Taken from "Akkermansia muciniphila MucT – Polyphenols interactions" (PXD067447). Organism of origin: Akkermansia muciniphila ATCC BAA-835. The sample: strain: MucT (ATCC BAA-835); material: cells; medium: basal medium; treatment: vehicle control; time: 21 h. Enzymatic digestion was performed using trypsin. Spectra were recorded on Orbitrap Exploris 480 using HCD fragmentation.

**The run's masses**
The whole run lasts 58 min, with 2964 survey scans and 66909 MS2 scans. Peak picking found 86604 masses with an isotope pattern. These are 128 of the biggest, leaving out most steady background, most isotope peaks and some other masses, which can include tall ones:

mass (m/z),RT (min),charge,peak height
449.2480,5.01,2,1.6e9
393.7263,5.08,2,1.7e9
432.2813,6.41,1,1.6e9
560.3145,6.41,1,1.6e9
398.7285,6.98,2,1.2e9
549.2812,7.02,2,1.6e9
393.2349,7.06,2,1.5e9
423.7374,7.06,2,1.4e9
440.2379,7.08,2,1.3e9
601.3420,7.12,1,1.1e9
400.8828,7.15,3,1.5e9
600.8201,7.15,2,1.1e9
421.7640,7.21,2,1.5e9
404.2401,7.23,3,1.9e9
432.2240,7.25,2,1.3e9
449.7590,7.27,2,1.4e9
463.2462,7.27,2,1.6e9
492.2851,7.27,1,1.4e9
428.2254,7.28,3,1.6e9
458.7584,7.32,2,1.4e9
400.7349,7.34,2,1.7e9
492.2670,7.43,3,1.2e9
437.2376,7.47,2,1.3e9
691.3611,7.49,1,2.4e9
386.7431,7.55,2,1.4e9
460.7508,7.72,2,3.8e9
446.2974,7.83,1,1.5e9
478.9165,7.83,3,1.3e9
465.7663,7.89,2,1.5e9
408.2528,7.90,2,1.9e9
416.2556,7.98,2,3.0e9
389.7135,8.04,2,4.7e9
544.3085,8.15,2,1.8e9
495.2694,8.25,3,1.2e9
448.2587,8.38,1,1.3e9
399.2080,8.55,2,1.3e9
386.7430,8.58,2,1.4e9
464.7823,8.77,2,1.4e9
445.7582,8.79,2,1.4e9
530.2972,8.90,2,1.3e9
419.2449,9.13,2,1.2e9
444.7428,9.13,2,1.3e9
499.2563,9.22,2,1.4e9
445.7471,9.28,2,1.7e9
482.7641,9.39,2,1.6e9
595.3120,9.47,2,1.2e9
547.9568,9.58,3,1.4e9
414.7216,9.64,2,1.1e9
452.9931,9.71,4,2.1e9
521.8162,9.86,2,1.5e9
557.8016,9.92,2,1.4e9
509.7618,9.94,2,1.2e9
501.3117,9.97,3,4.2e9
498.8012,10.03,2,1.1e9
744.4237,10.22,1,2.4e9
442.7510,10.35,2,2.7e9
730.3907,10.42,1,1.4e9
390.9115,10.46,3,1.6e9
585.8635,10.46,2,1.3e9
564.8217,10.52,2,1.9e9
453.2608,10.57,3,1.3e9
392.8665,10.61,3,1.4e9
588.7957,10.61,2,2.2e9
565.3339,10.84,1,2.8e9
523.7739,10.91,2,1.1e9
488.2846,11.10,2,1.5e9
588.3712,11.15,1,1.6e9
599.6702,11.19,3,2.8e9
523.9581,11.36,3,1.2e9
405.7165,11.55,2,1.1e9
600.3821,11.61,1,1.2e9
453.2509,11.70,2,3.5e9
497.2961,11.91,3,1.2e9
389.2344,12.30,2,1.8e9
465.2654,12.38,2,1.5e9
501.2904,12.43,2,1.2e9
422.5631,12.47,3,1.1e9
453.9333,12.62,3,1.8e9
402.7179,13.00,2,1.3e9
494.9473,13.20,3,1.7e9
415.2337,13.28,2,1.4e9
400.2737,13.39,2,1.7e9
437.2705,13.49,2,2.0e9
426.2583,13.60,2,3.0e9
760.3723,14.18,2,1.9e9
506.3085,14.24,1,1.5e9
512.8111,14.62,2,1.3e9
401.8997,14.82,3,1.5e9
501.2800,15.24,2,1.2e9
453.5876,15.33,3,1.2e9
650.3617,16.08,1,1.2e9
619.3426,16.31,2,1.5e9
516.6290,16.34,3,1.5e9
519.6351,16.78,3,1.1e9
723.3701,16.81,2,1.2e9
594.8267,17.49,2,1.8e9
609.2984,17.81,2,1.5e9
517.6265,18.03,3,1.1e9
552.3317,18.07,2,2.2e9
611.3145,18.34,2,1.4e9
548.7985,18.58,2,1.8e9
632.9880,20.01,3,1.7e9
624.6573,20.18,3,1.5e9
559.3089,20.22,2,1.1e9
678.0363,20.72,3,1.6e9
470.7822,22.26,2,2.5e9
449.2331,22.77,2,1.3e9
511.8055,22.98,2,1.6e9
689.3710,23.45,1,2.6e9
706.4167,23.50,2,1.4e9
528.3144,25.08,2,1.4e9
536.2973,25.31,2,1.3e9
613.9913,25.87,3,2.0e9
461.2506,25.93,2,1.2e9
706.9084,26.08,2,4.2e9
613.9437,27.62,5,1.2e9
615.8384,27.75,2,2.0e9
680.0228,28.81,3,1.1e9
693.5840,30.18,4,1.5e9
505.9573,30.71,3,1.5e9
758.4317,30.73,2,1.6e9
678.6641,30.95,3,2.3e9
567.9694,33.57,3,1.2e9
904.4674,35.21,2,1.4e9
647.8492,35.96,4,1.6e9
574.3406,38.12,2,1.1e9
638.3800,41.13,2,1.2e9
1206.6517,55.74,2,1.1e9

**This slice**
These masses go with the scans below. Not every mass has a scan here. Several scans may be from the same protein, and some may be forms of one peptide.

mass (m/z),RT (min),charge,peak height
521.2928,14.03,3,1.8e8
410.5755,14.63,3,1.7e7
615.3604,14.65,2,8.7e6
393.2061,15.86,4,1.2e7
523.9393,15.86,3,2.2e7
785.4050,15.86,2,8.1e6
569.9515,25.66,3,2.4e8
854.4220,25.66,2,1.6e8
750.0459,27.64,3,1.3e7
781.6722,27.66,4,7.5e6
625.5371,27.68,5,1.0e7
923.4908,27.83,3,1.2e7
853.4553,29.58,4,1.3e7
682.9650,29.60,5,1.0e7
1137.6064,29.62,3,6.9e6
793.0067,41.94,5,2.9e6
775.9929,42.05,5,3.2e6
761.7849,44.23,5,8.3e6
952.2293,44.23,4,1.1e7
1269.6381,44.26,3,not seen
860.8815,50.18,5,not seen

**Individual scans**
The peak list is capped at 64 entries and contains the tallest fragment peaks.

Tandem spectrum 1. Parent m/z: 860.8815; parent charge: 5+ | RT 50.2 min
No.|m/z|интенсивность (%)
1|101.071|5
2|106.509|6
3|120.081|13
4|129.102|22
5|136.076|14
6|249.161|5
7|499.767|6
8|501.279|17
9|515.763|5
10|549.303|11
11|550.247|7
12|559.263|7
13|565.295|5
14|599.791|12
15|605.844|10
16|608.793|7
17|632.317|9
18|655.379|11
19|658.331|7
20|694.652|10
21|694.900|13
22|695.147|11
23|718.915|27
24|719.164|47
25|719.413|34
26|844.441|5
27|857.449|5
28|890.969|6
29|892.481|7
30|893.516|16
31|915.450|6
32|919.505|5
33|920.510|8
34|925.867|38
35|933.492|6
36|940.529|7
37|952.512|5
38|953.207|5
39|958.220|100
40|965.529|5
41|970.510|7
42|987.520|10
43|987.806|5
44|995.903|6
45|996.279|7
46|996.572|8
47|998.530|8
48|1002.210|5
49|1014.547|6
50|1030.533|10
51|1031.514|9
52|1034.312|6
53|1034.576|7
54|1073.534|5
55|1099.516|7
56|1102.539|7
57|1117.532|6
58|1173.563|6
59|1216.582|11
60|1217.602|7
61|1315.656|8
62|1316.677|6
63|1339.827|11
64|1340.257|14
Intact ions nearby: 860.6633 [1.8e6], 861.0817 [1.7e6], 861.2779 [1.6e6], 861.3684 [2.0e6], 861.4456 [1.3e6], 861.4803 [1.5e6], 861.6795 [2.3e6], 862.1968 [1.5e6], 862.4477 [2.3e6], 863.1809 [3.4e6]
First choice: ADPASEKPAYSVVIPPPNVTGVLHLGHVLNNTIQDILVRR
Probability: 0.60
Annotation: 101.071 Q immonium, 136.076 Y immonium, 550.247 b11-H2O^2+, 559.263 b11^2+, 599.791 b12-H2O^2+, 605.844 y10-NH3^2+, 608.793 b12^2+, 658.331 b13^2+, 718.915 y12-H2O^2+, 719.413 y12-NH3^2+, 893.516 y24^3+, 925.867 y25^3+, 958.220 y26^3+, 995.903 y27^3+, 1099.516 b11-H2O, 1117.532 b11, 1216.582 b12, 1315.656 b13

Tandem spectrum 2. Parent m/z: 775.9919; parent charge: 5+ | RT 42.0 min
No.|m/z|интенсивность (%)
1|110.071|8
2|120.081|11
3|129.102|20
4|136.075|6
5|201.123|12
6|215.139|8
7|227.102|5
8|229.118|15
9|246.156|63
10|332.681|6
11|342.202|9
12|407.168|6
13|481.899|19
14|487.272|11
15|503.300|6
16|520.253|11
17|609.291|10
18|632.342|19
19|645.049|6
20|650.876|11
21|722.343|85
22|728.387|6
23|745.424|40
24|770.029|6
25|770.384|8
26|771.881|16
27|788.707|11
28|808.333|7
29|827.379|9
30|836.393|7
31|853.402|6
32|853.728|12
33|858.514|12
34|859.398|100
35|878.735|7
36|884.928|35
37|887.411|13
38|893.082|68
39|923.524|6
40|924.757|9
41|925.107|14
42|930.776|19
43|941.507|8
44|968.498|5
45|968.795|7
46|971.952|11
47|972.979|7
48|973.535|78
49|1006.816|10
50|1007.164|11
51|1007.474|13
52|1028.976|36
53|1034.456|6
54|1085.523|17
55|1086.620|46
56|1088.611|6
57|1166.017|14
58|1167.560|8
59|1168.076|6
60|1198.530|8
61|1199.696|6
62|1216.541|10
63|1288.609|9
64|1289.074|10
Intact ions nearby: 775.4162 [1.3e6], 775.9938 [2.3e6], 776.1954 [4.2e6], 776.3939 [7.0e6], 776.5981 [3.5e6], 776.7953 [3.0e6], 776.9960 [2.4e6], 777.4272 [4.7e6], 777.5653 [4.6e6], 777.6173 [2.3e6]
First choice: KFNLEIIDILTPDGHINC(+71.04)PEVPELHGMDRFDAR
Probability: 0.90
Annotation: 110.071 H immonium, 120.081 F immonium, 201.123 internal ID-CO, 215.139 internal LT, 227.102 internal PE, 229.118 internal ID, 246.156 y2, 332.681 y5^2+, 342.202 internal IID, 407.168 internal PDGH, 481.899 y12^3+, 487.272 b8^2+, 503.300 b4, 520.253 internal PDGHI, 609.291 y10^2+, 632.342 b5, 650.876 b11^2+, 722.343 y12^2+, 745.424 b6, 771.881 y13^2+, 788.707 y20^3+, 836.393 y14^2+, 858.514 b7, 859.398 y22^3+, 884.928 y15^2+, 893.082 y23^3+, 930.776 y24^3+, 971.952 y16^2+, 973.535 b8, 1006.816 y26^3+, 1028.976 y17^2+, 1085.523 y18^2+, 1086.620 b9, 1199.696 b10, 1288.609 y22^2+

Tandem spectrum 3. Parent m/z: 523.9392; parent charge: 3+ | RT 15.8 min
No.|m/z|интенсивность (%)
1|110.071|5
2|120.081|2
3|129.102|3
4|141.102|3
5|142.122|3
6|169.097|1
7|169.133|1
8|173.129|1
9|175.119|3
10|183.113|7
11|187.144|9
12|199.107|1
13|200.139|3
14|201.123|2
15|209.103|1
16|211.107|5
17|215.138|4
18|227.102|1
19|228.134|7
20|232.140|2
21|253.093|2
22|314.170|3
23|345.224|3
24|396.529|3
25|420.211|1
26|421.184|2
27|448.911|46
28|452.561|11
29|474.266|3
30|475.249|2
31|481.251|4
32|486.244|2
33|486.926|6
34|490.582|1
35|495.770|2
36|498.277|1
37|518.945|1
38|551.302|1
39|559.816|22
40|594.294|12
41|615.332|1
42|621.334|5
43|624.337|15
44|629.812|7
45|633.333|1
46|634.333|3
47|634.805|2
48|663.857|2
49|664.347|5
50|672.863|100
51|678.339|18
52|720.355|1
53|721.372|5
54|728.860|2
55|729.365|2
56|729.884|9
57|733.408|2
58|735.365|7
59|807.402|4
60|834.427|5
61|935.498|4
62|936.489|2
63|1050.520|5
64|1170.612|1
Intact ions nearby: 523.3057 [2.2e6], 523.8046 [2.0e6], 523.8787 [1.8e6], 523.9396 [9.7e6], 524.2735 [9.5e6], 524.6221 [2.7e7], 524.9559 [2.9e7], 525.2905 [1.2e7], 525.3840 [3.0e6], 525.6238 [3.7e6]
First choice: ITPAHDKADFEIGR
Probability: 0.99
Annotation: 110.071 H immonium, 120.081 F immonium, 175.119 y1, 187.144 a2, 215.138 b2, 232.140 y2, 345.224 y3, 420.211 y11^3+, 421.184 internal PAHD, 452.561 y12^3+, 474.266 y4, 486.244 y13^3+, 594.294 y10^2+, 621.334 y5, 629.812 y11^2+, 678.339 y12^2+, 720.355 y13-NH3^2+, 728.860 y13^2+, 729.365 y13^2+ iso1, 807.402 y7, 935.498 y8, 1050.520 y9

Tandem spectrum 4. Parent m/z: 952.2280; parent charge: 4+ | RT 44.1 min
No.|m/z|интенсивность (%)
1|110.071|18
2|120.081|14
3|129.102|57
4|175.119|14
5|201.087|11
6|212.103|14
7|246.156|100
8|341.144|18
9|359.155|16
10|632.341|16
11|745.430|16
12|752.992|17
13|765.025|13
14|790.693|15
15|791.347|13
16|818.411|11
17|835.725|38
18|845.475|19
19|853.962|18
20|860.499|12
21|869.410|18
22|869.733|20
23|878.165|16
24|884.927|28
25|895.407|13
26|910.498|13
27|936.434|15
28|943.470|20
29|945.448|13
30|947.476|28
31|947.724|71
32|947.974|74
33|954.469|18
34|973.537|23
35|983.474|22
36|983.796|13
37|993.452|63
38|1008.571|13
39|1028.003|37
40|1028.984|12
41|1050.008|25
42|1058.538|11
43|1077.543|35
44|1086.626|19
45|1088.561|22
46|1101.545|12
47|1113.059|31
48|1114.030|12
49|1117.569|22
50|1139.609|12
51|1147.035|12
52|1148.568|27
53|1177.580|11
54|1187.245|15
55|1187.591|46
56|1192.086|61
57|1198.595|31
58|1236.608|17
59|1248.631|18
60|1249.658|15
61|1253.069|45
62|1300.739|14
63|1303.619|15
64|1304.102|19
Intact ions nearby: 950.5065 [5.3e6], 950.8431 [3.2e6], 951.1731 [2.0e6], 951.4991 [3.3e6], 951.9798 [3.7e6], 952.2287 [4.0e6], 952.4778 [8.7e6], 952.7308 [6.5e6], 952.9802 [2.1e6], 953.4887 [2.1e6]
First choice: KFNLEIIDILTPDGHVNCPEVPKLHGM(+15.99)DRFDAR
Probability: 0.90
Annotation: 110.071 H immonium, 120.081 F immonium, 175.119 y1, 246.156 y2, 632.341 b5, 745.430 b6, 853.962 b15^2+, 869.733 y23^3+, 947.724 parent-H2O^4+, 947.974 parent-NH3^4+, 973.537 b8, 983.474 y26^3+, 1086.626 b9, 1177.580 y31^3+, 1187.591 b31^3+, 1300.739 b11, 1304.102 y23^2+

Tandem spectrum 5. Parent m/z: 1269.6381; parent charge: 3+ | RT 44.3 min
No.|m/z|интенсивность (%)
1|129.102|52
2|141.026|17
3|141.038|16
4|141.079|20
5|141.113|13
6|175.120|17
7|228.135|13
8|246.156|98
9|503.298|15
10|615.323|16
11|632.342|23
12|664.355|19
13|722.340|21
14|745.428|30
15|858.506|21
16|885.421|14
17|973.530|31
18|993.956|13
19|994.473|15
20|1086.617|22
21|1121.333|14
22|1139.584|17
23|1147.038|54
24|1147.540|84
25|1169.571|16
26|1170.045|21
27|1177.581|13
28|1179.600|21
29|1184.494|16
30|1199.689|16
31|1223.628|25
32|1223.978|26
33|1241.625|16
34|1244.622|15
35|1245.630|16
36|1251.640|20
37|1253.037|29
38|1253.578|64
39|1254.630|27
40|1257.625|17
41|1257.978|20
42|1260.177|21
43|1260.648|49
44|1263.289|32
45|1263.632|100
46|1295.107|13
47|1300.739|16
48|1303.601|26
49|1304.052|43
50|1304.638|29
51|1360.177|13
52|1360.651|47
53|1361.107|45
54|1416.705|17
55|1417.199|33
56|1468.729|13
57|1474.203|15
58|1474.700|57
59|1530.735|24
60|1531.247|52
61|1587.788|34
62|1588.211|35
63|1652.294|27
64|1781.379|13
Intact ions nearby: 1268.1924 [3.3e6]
First choice: KFNLEIIDILTPDGHINCPEVPELHGMDRFDAR isolated at M+2
Probability: 0.80
Also possible: KFNLEIIDILTPDGHIN(+0.98)CPEVPELHGMDRFDAR isolated at M+1 0.10
A deamidated peptide is hard to tell from a heavier isotope of the unmodified one.
Annotation for the leading candidate: 175.120 y1, 246.156 y2, 503.298 b4, 615.323 b5-NH3, 632.342 b5, 664.355 y5, 722.340 y12^2+, 745.428 b6, 858.506 b7, 973.530 b8, 1086.617 b9, 1147.038 y20^2+, 1147.540 y20^2+ iso1, 1199.689 b10, 1263.289 parent-NH3^3+, 1263.632 parent-NH3^3+ iso1, 1295.107 y23-NH3^2+, 1300.739 b11, 1303.601 y23^2+, 1416.705 y25^2+, 1417.199 y25^2+ iso1, 1474.203 y26^2+, 1474.700 y26^2+ iso1, 1530.735 y27^2+, 1531.247 y27^2+ iso1

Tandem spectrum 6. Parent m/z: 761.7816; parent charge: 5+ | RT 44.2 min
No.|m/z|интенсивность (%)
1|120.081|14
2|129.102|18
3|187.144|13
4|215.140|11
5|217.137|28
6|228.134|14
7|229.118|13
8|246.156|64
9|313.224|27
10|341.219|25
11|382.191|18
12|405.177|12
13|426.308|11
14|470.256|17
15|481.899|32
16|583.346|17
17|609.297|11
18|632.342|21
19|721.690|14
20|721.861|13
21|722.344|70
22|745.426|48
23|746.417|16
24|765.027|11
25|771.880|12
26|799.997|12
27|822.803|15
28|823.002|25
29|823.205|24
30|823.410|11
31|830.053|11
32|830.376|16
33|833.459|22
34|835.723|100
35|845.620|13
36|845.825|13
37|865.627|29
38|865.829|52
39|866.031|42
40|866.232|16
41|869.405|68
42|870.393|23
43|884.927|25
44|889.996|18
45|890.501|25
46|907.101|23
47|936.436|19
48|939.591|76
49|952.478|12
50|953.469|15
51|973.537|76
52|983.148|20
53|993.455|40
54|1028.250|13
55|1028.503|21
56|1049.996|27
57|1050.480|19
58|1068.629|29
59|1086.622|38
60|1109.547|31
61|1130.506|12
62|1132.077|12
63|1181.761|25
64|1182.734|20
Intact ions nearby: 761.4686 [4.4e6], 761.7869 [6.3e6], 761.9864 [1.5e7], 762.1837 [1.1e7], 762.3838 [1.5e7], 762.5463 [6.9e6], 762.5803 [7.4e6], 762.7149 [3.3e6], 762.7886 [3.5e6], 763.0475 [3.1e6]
Against scan 2, the neutral mass is about 71.05 Da lighter. Shared peaks include scan 2's b8, b9, y2, y10^2+, y12^2+, y12^3+, y13^2+ and y15^2+. Moved by the same mass, divided by the ion's charge: scan 2's y16^2+ to 936.436, y17^2+ to 993.455, y18^2+ to 1049.996, y20^3+ to 765.027, y22^3+ to 835.723.
First choice: KFNLEIIDILTPDGHINCPEVPELHGMDRFDAR
Probability: 0.99
Annotation: 120.081 F immonium, 187.144 internal LT-CO, 215.140 internal LT, 229.118 internal ID, 246.156 y2, 481.899 y12^3+, 609.297 y10^2+, 632.342 b5, 722.344 y12^2+, 745.426 b6, 765.027 y20^3+, 771.880 y13^2+, 835.723 y22^3+, 869.405 y23^3+, 884.927 y15^2+, 907.101 y24^3+, 936.436 y16^2+, 973.537 b8, 993.455 y17^2+, 1049.996 y18^2+, 1086.622 b9, 1132.077 b20^2+
Further peaks fit a co-eluting peptide: LGGILEPVLEIQLK [z=2] - 228.134 b3, 341.219 b4, 583.346 b6, 939.591 y8, 1068.629 y9

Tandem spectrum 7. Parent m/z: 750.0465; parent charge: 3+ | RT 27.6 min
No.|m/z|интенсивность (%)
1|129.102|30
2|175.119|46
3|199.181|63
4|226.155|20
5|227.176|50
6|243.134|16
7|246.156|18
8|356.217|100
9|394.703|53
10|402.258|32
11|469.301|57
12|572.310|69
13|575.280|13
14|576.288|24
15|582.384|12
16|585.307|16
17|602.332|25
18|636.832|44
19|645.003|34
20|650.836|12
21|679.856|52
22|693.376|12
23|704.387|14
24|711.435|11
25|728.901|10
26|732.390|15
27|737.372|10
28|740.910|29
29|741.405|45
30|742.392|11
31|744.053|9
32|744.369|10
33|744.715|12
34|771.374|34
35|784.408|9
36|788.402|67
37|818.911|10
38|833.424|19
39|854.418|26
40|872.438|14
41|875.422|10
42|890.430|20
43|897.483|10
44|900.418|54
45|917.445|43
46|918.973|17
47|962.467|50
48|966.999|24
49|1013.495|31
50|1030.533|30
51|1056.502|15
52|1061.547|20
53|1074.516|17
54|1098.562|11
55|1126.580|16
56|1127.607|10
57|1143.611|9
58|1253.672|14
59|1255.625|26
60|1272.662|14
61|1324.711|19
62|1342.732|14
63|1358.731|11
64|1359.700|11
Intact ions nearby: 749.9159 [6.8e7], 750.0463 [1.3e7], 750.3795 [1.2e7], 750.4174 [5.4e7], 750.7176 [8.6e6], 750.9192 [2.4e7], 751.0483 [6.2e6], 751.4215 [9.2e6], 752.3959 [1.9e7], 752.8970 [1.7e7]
First choice: SDLPKAYDPSLVEEKWQSR
Probability: 0.99
Annotation: 175.119 y1, 576.288 y4, 585.307 b11-H2O^2+, 645.003 y16^3+, 679.856 y11^2+, 704.387 y5, 737.372 y12^2+, 744.053 parent-H2O^3+, 744.369 parent-NH3^3+, 818.911 y13^2+, 833.424 y6, 854.418 y14^2+, 890.430 b8, 962.467 y7, 966.999 y16^2+, 1056.502 b10-H2O, 1061.547 y8, 1074.516 b10, 1358.731 y11
Further peaks fit a co-eluting peptide: LIELIEGEAERAR [z=2] - 227.176 b2, 246.156 y2, 356.217 b3, 402.258 y3, 469.301 b4, 582.384 b5, 711.435 b6, 788.402 y7, 917.445 y8, 1030.533 y9, 1143.611 y10, 1253.672 b11, 1272.662 y11, 1324.711 b12

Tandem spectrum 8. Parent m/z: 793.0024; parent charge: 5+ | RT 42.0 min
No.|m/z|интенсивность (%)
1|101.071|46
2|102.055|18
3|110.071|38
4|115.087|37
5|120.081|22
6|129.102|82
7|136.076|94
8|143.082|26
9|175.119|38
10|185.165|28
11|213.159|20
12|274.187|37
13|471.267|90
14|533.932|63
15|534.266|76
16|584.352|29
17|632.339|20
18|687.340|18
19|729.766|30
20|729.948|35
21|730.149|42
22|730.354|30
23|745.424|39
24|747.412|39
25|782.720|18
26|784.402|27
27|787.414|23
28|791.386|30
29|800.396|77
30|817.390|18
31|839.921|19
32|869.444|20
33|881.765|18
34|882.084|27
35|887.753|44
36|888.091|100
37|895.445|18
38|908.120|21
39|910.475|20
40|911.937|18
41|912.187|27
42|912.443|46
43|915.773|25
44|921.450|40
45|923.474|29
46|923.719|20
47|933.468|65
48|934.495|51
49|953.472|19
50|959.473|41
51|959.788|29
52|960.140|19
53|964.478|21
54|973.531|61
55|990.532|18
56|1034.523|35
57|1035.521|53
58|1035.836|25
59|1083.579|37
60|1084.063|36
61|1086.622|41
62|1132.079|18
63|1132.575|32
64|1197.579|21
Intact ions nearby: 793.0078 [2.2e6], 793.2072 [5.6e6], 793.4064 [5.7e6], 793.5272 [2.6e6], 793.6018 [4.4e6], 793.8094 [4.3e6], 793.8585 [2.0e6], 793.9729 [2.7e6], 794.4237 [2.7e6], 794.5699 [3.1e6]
Compared with scan 6, this peptide measures about 156.10 Da heavier. Shared peaks include that scan's b5, b6, b8, b9 and b20^2+. Moved by the same mass, divided by the ion's charge: scan 6's y10^2+ to 687.340 (y11^2+ here), y12^2+ to 800.396 (y13^2+ here), y12^3+ to 533.932 (y13^3+ here), y22^3+ to 887.753 (y23^3+ here).
First choice: KFNLEIIDILTPDGHINCPEVPELHGMDRFDARR
Probability: 0.90
Annotation: 102.055 E immonium, 110.071 H immonium, 120.081 F immonium, 175.119 y1, 533.932 y13^3+, 534.266 internal PELHG, 632.339 b5, 687.340 y11^2+, 745.424 b6, 791.386 y13-H2O^2+, 800.396 y13^2+, 887.753 y23^3+, 888.091 y23^3+ iso1, 973.531 b8, 1086.622 b9, 1132.079 b20^2+, 1132.575 b20^2+ iso1

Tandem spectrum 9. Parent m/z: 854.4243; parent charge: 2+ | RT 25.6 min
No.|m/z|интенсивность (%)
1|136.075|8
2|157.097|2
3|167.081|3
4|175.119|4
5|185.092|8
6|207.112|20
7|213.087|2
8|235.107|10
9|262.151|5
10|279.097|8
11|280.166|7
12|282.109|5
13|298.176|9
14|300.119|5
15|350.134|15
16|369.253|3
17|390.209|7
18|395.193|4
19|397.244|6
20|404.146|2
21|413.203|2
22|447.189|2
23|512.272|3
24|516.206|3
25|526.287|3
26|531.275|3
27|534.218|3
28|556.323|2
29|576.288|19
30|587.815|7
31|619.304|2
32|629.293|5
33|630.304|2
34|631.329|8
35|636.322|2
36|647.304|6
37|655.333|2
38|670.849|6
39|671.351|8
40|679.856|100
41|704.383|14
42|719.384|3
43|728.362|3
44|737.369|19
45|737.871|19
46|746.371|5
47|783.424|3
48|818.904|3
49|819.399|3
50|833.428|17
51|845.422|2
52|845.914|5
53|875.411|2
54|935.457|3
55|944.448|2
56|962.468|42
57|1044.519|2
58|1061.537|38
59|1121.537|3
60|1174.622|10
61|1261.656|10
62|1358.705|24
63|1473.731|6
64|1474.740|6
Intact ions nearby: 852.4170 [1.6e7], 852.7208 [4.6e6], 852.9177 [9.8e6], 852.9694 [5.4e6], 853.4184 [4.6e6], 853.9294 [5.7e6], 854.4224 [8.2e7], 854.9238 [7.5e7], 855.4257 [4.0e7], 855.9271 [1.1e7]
Compared with scan 7, the neutral mass is about 540.28 Da lighter. Recurring here: that scan's y5, y6, y7, y8, y11, y11^2+, y12^2+ and y13^2+.
First choice: AYDPSLVEEKWQSR
Probability: 0.99
Annotation: 136.075 Y immonium, 157.097 internal PS-CO, 167.081 internal PS-H2O, 175.119 y1, 185.092 internal PS, 207.112 a2, 213.087 internal DP, 235.107 b2, 262.151 y2, 279.097 internal YD, 280.166 internal PSL-H2O, 282.109 internal DPS-H2O, 298.176 internal PSL, 300.119 internal DPS, 350.134 b3, 390.209 y3, 397.244 internal PSLV, 413.203 internal DPSL, 447.189 b4, 516.206 b5-H2O, 526.287 internal PSLVE, 531.275 y8^2+, 534.218 b5, 576.288 y4, 587.815 y9^2+, 619.304 a6, 629.293 b6-H2O, 631.329 y10^2+, 647.304 b6, 655.333 internal PSLVEE, 670.849 y11-H2O^2+, 671.351 y11-H2O^2+ iso1, 679.856 y11^2+, 704.383 y5, 728.362 b7-H2O, 737.369 y12^2+, 737.871 y12^2+ iso1, 746.371 b7, 818.904 y13^2+, 819.399 y13^2+ iso1, 833.428 y6, 845.422 parent-H2O^2+, 845.914 parent-NH3^2+, 875.411 b8, 962.468 y7, 1044.519 y8-NH3, 1061.537 y8, 1174.622 y9, 1261.656 y10, 1358.705 y11, 1473.731 y12, 1474.740 y12 iso1

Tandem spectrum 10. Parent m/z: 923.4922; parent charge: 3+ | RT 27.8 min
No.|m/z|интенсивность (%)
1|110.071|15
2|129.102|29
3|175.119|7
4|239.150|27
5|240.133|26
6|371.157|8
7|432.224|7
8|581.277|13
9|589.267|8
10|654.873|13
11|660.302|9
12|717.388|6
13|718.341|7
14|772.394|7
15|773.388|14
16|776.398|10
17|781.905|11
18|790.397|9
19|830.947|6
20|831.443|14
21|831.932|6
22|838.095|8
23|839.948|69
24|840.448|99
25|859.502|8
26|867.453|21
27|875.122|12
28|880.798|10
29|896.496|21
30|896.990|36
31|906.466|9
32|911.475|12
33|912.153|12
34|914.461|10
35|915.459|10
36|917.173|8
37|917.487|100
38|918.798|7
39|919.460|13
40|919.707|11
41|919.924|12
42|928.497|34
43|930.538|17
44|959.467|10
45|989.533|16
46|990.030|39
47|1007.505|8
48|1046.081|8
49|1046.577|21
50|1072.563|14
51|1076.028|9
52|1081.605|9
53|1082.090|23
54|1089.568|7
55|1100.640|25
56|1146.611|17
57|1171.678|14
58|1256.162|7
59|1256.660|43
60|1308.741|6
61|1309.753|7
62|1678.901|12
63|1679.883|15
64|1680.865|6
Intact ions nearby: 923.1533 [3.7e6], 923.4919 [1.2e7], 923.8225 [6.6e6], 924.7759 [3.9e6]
First choice: QKGYEALWLPGTDHAGIATQVRVEK isolated at M+1
Probability: 0.90
Annotation: 110.071 H immonium, 129.102 y1-H2O, 239.150 b2-H2O, 240.133 b2-NH3, 371.157 internal PGTD, 589.267 b5-NH3, 654.873 y12^2+, 660.302 b6-NH3, 772.394 b7-H2O, 773.388 b7-NH3, 790.397 b7, 830.947 y16-H2O^2+, 831.443 y16-NH3^2+, 839.948 y16^2+, 840.448 y16^2+ iso1, 859.502 y7, 896.496 y17^2+, 917.487 parent-NH3^3+, 919.460 b17^2+, 930.538 y8, 959.467 b8-NH3, 989.533 y18^2+, 990.030 y18^2+ iso1, 1046.081 y19^2+, 1046.577 y19^2+ iso1, 1072.563 b9-NH3, 1081.605 y20^2+, 1089.568 b9, 1100.640 y10, 1171.678 y11, 1256.162 y23^2+, 1256.660 y23^2+ iso1, 1308.741 y12, 1309.753 y12 iso1, 1678.901 y16

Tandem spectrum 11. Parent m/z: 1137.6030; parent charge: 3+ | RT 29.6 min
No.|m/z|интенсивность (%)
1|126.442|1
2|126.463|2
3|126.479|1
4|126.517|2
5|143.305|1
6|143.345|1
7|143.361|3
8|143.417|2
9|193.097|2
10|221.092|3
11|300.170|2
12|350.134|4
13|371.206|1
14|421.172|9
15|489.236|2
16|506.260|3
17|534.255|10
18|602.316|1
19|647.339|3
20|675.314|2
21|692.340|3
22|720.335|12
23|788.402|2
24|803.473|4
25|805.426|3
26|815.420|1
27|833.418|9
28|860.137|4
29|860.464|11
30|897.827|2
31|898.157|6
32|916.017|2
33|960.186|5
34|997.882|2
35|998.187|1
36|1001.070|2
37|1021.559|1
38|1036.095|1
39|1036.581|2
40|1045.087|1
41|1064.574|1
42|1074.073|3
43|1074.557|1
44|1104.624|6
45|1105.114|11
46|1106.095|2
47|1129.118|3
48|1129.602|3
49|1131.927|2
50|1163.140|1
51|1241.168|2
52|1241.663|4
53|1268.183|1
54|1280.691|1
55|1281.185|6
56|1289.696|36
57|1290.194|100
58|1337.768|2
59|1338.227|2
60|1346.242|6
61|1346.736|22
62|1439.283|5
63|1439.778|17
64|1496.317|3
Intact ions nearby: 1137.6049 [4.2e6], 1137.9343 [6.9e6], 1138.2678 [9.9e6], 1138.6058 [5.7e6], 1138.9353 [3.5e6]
First choice: GYEALWLPGTDHAGIATQVRVEKDLKQTTGR
Probability: 0.90
Annotation: 193.097 a2, 221.092 b2, 350.134 b3, 371.206 internal ALW, 421.172 b4, 506.260 a5, 534.255 b5, 692.340 a6, 720.335 b6, 803.473 y7, 805.426 a7, 833.418 b7, 1036.095 y19^2+, 1104.624 y20^2+, 1131.927 parent-NH3^3+, 1241.168 y23^2+, 1241.663 y23^2+ iso1, 1280.691 y24-H2O^2+, 1281.185 y24-NH3^2+, 1289.696 y24^2+, 1290.194 y24^2+ iso1, 1346.242 y25^2+, 1439.283 y26^2+

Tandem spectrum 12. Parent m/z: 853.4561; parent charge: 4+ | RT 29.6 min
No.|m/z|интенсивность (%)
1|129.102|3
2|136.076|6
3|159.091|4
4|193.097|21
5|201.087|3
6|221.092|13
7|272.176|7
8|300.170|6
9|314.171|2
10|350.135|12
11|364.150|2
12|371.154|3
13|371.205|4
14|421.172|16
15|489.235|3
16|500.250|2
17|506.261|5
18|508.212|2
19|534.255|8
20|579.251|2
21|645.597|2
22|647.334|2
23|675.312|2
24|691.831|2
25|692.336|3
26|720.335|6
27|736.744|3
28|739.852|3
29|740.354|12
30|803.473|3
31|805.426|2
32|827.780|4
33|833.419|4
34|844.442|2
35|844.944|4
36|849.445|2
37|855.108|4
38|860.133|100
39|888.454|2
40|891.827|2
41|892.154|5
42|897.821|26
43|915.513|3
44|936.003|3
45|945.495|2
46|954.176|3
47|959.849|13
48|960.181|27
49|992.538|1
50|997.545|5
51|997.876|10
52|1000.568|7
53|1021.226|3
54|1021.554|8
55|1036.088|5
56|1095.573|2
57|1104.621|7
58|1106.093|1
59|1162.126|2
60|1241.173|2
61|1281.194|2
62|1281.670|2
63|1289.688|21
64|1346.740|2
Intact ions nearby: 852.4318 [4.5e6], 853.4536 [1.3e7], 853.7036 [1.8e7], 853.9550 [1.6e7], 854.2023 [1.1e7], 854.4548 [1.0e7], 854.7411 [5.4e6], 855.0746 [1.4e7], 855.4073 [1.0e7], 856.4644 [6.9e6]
The same neutral mass as scan 11, in a different charge state and at about the same time. The peaks in common include scan 11's b5, b6, b7, y7, y19^2+, y20^2+, y23^2+ and y24^2+.
First choice: GYEALWLPGTDHAGIATQVRVEKDLKQTTGR
Probability: 0.90
Annotation: 136.076 Y immonium, 159.091 W immonium, 193.097 a2, 201.087 internal EA, 221.092 b2, 272.176 internal LW-CO, 300.170 internal LW, 314.171 internal EAL, 350.135 b3, 364.150 internal YEA, 371.154 internal PGTD, 371.205 internal ALW, 421.172 b4, 500.250 internal EALW, 506.261 a5, 508.212 internal PGTDH, 534.255 b5, 579.251 internal PGTDHA, 692.336 a6, 720.335 b6, 736.744 y20^3+, 803.473 y7, 805.426 a7, 827.780 y23^3+, 833.419 b7, 860.133 y24^3+, 897.821 y25^3+, 915.513 y16^2+, 959.849 y26^3+, 960.181 y26^3+ iso1, 997.545 y27^3+, 997.876 y27^3+ iso1, 1000.568 y18^2+, 1021.226 y28^3+, 1021.554 y28^3+ iso1, 1036.088 y19^2+, 1104.621 y20^2+, 1162.126 y21^2+, 1241.173 y23^2+, 1289.688 y24^2+

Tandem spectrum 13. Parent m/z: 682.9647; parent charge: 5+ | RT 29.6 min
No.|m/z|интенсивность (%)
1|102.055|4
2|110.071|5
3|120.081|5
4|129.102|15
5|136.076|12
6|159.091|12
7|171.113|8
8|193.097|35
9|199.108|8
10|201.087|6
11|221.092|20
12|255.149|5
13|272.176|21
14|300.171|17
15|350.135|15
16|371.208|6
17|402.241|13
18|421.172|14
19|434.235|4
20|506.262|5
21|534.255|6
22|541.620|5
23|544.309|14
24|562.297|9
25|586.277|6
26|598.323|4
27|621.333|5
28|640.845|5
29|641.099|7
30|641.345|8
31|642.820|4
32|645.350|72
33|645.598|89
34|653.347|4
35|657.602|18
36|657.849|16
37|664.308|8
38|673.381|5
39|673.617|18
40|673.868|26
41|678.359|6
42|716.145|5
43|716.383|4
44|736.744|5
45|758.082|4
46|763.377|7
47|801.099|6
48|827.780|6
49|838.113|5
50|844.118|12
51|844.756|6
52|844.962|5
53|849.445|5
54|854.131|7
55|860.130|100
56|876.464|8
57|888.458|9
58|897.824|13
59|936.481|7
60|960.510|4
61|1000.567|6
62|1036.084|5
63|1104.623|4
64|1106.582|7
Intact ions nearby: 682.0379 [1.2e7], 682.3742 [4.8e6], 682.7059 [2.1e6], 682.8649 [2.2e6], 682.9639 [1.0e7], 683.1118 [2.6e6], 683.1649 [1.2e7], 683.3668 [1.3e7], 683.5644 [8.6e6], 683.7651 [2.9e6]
Same neutral mass as scan 11, in a different charge state and at about the same time. Recurring here: that scan's b2, b3, b4, b5, y19^2+ and y20^2+.
First choice: GYEALWLPGTDHAGIATQVRVEKDLKQTTGR
Probability: 0.90
Annotation: 102.055 E immonium, 110.071 H immonium, 136.076 Y immonium, 159.091 W immonium, 193.097 a2, 221.092 b2, 350.135 b3, 371.208 internal ALW, 402.241 y7^2+, 421.172 b4, 434.235 y4, 506.262 a5, 534.255 b5, 562.297 y5, 736.744 y20^3+, 827.780 y23^3+, 860.130 y24^3+, 897.824 y25^3+, 1000.567 y18^2+, 1036.084 y19^2+, 1104.623 y20^2+

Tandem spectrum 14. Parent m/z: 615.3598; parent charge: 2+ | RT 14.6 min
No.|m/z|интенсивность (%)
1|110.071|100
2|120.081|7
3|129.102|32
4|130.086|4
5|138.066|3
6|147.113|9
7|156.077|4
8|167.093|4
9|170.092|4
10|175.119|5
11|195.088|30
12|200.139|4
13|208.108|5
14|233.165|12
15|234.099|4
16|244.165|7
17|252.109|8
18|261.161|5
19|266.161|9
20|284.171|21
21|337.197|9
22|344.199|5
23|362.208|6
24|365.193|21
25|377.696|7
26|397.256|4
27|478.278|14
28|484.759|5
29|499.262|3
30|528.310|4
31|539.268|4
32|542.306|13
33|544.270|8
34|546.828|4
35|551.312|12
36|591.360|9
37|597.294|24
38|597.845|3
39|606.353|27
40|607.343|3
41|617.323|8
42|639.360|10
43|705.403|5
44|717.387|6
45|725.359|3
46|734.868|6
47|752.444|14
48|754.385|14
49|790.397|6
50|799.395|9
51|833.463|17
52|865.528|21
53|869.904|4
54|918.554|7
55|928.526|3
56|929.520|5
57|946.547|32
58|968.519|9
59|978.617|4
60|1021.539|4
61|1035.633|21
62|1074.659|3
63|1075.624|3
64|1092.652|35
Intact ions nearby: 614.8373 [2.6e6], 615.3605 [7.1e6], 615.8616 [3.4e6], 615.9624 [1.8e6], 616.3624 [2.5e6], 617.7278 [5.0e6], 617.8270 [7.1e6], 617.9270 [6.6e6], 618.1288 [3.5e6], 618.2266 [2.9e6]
First choice: HGGIIINQLHK
Probability: 0.99
Annotation: 110.071 H immonium, 129.102 y1-H2O, 130.086 y1-NH3, 147.113 y1, 167.093 a2, 195.088 b2, 234.099 b3-H2O, 252.109 b3, 266.161 y2-H2O, 284.171 y2, 337.197 a4, 344.199 b7-H2O^2+, 365.193 b4, 397.256 y3, 478.278 b5, 542.306 b10^2+, 546.828 y10^2+, 591.360 b6, 606.353 parent-H2O^2+, 639.360 y5, 705.403 b7, 752.444 y6, 833.463 b8, 865.528 y7, 918.554 a9, 929.520 b9-NH3, 946.547 b9, 978.617 y8, 1035.633 y9, 1075.624 y10-NH3, 1092.652 y10

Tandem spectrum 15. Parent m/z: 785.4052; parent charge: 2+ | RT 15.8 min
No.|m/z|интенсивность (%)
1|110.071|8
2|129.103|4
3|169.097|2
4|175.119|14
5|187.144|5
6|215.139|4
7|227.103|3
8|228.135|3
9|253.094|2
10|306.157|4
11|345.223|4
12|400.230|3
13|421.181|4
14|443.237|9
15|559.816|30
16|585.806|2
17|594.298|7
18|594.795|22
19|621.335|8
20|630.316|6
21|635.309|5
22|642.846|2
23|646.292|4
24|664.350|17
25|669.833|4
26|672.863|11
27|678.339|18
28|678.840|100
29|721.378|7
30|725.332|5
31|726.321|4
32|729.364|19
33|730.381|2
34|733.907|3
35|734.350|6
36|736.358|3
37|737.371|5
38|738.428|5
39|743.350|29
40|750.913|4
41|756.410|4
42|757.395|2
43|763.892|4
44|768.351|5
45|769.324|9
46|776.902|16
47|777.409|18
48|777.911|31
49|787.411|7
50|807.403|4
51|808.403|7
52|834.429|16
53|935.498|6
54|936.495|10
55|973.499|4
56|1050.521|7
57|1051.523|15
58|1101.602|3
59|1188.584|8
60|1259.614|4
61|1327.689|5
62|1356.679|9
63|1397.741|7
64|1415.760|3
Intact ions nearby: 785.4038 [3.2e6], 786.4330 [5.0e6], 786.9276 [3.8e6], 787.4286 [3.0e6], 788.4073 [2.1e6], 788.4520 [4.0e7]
The same neutral mass as scan 3, in a different charge state and at about the same time. The peaks in common include scan 3's y1, y3, y5, y7, y8, y9, y10^2+ and y12^2+.
First choice: ITPAHDKADFEIGR
Probability: 0.99
Annotation: 110.071 H immonium, 175.119 y1, 187.144 a2, 215.139 b2, 345.223 y3, 594.298 y10^2+, 621.335 y5, 635.309 b6, 669.833 b12^2+, 678.339 y12^2+, 736.358 y6, 776.902 parent-NH3^2+, 777.409 parent-NH3^2+ iso1, 777.911 parent-NH3^2+ iso2, 807.403 y7, 935.498 y8, 1050.521 y9

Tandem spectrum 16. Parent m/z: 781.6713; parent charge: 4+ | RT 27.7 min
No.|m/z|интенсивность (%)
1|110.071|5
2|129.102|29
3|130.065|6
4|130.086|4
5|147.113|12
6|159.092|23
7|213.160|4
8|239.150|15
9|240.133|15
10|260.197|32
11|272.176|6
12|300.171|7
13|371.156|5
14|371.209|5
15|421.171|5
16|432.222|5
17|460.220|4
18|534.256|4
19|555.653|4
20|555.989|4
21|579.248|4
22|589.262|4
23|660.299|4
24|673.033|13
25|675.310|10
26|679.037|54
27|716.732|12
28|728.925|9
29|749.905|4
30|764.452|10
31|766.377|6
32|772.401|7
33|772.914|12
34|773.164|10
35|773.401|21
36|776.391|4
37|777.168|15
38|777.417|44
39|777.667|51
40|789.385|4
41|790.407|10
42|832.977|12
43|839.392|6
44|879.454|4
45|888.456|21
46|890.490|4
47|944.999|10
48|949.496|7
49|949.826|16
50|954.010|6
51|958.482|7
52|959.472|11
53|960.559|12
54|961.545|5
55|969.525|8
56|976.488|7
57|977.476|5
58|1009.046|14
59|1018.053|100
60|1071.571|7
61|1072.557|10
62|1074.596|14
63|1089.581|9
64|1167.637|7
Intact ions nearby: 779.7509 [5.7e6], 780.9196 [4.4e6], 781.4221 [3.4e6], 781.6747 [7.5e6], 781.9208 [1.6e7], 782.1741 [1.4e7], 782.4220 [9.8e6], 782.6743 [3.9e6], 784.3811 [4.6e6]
First choice: QKGYEALWLPGTDHAGIATQVRVEKDLK
Probability: 0.90
Annotation: 110.071 H immonium, 129.102 y1-H2O, 130.086 y1-NH3, 147.113 y1, 159.092 W immonium, 239.150 b2-H2O, 240.133 b2-NH3, 260.197 y2, 272.176 internal LW-CO, 300.171 internal LW, 371.156 internal PGTD, 371.209 internal ALW, 421.171 internal GYEA, 460.220 b4-NH3, 555.653 y15^3+, 555.989 y15^3+ iso1, 589.262 b5-NH3, 660.299 b6-NH3, 679.037 y19^3+, 716.732 y20^3+, 728.925 y13^2+, 764.452 y14^2+, 772.401 b7-H2O, 777.168 parent-H2O^4+, 777.417 parent-NH3^4+, 777.667 parent-NH3^4+ iso1, 790.407 b7, 832.977 y15^2+, 890.490 y16^2+, 958.482 b8-H2O, 959.472 b8-NH3, 969.525 y18^2+, 976.488 b8, 1009.046 y19-H2O^2+, 1018.053 y19^2+, 1071.571 b9-H2O, 1072.557 b9-NH3, 1074.596 y20^2+, 1089.581 b9, 1167.637 y21^2+

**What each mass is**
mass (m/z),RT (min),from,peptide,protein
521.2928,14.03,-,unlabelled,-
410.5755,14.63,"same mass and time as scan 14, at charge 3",HGGIIINQLHK,valS
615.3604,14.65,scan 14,HGGIIINQLHK,valS
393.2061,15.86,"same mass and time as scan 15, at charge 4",ITPAHDKADFEIGR,valS
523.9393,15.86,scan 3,ITPAHDKADFEIGR,valS
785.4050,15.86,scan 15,ITPAHDKADFEIGR,valS
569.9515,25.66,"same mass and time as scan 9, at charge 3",AYDPSLVEEKWQSR,valS
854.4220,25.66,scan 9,AYDPSLVEEKWQSR,valS
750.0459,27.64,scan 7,SDLPKAYDPSLVEEKWQSR,valS
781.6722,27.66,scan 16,QKGYEALWLPGTDHAGIATQVRVEKDLK,valS
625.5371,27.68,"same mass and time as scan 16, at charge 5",QKGYEALWLPGTDHAGIATQVRVEKDLK,valS
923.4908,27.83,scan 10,QKGYEALWLPGTDHAGIATQVRVEK isolated at M+1,valS
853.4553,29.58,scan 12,GYEALWLPGTDHAGIATQVRVEKDLKQTTGR,valS
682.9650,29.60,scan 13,GYEALWLPGTDHAGIATQVRVEKDLKQTTGR,valS
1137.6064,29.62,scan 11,GYEALWLPGTDHAGIATQVRVEKDLKQTTGR,valS
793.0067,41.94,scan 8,KFNLEIIDILTPDGHINCPEVPELHGMDRFDARR,valS
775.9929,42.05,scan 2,KFNLEIIDILTPDGHINC(+71.04)PEVPELHGMDRFDAR,valS
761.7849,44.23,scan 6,KFNLEIIDILTPDGHINCPEVPELHGMDRFDAR,valS
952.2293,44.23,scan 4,KFNLEIIDILTPDGHVNCPEVPKLHGM(+15.99)DRFDAR,a variant or close relative of valS
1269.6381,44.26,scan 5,KFNLEIIDILTPDGHINCPEVPELHGMDRFDAR isolated at M+2 (uncertain),valS
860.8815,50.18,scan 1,ADPASEKPAYSVVIPPPNVTGVLHLGHVLNNTIQDILVRR (uncertain),"valS, if the peptide is right"

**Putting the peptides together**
- Scans 2, 3, 4, 5, 6, 7, 8, 9, 10, 11, 12, 13, 14, 15 and 16: 10 peptides of Valine--tRNA ligase (valS, B2UMS7) or of its close relatives. Scan 1 may belong here too.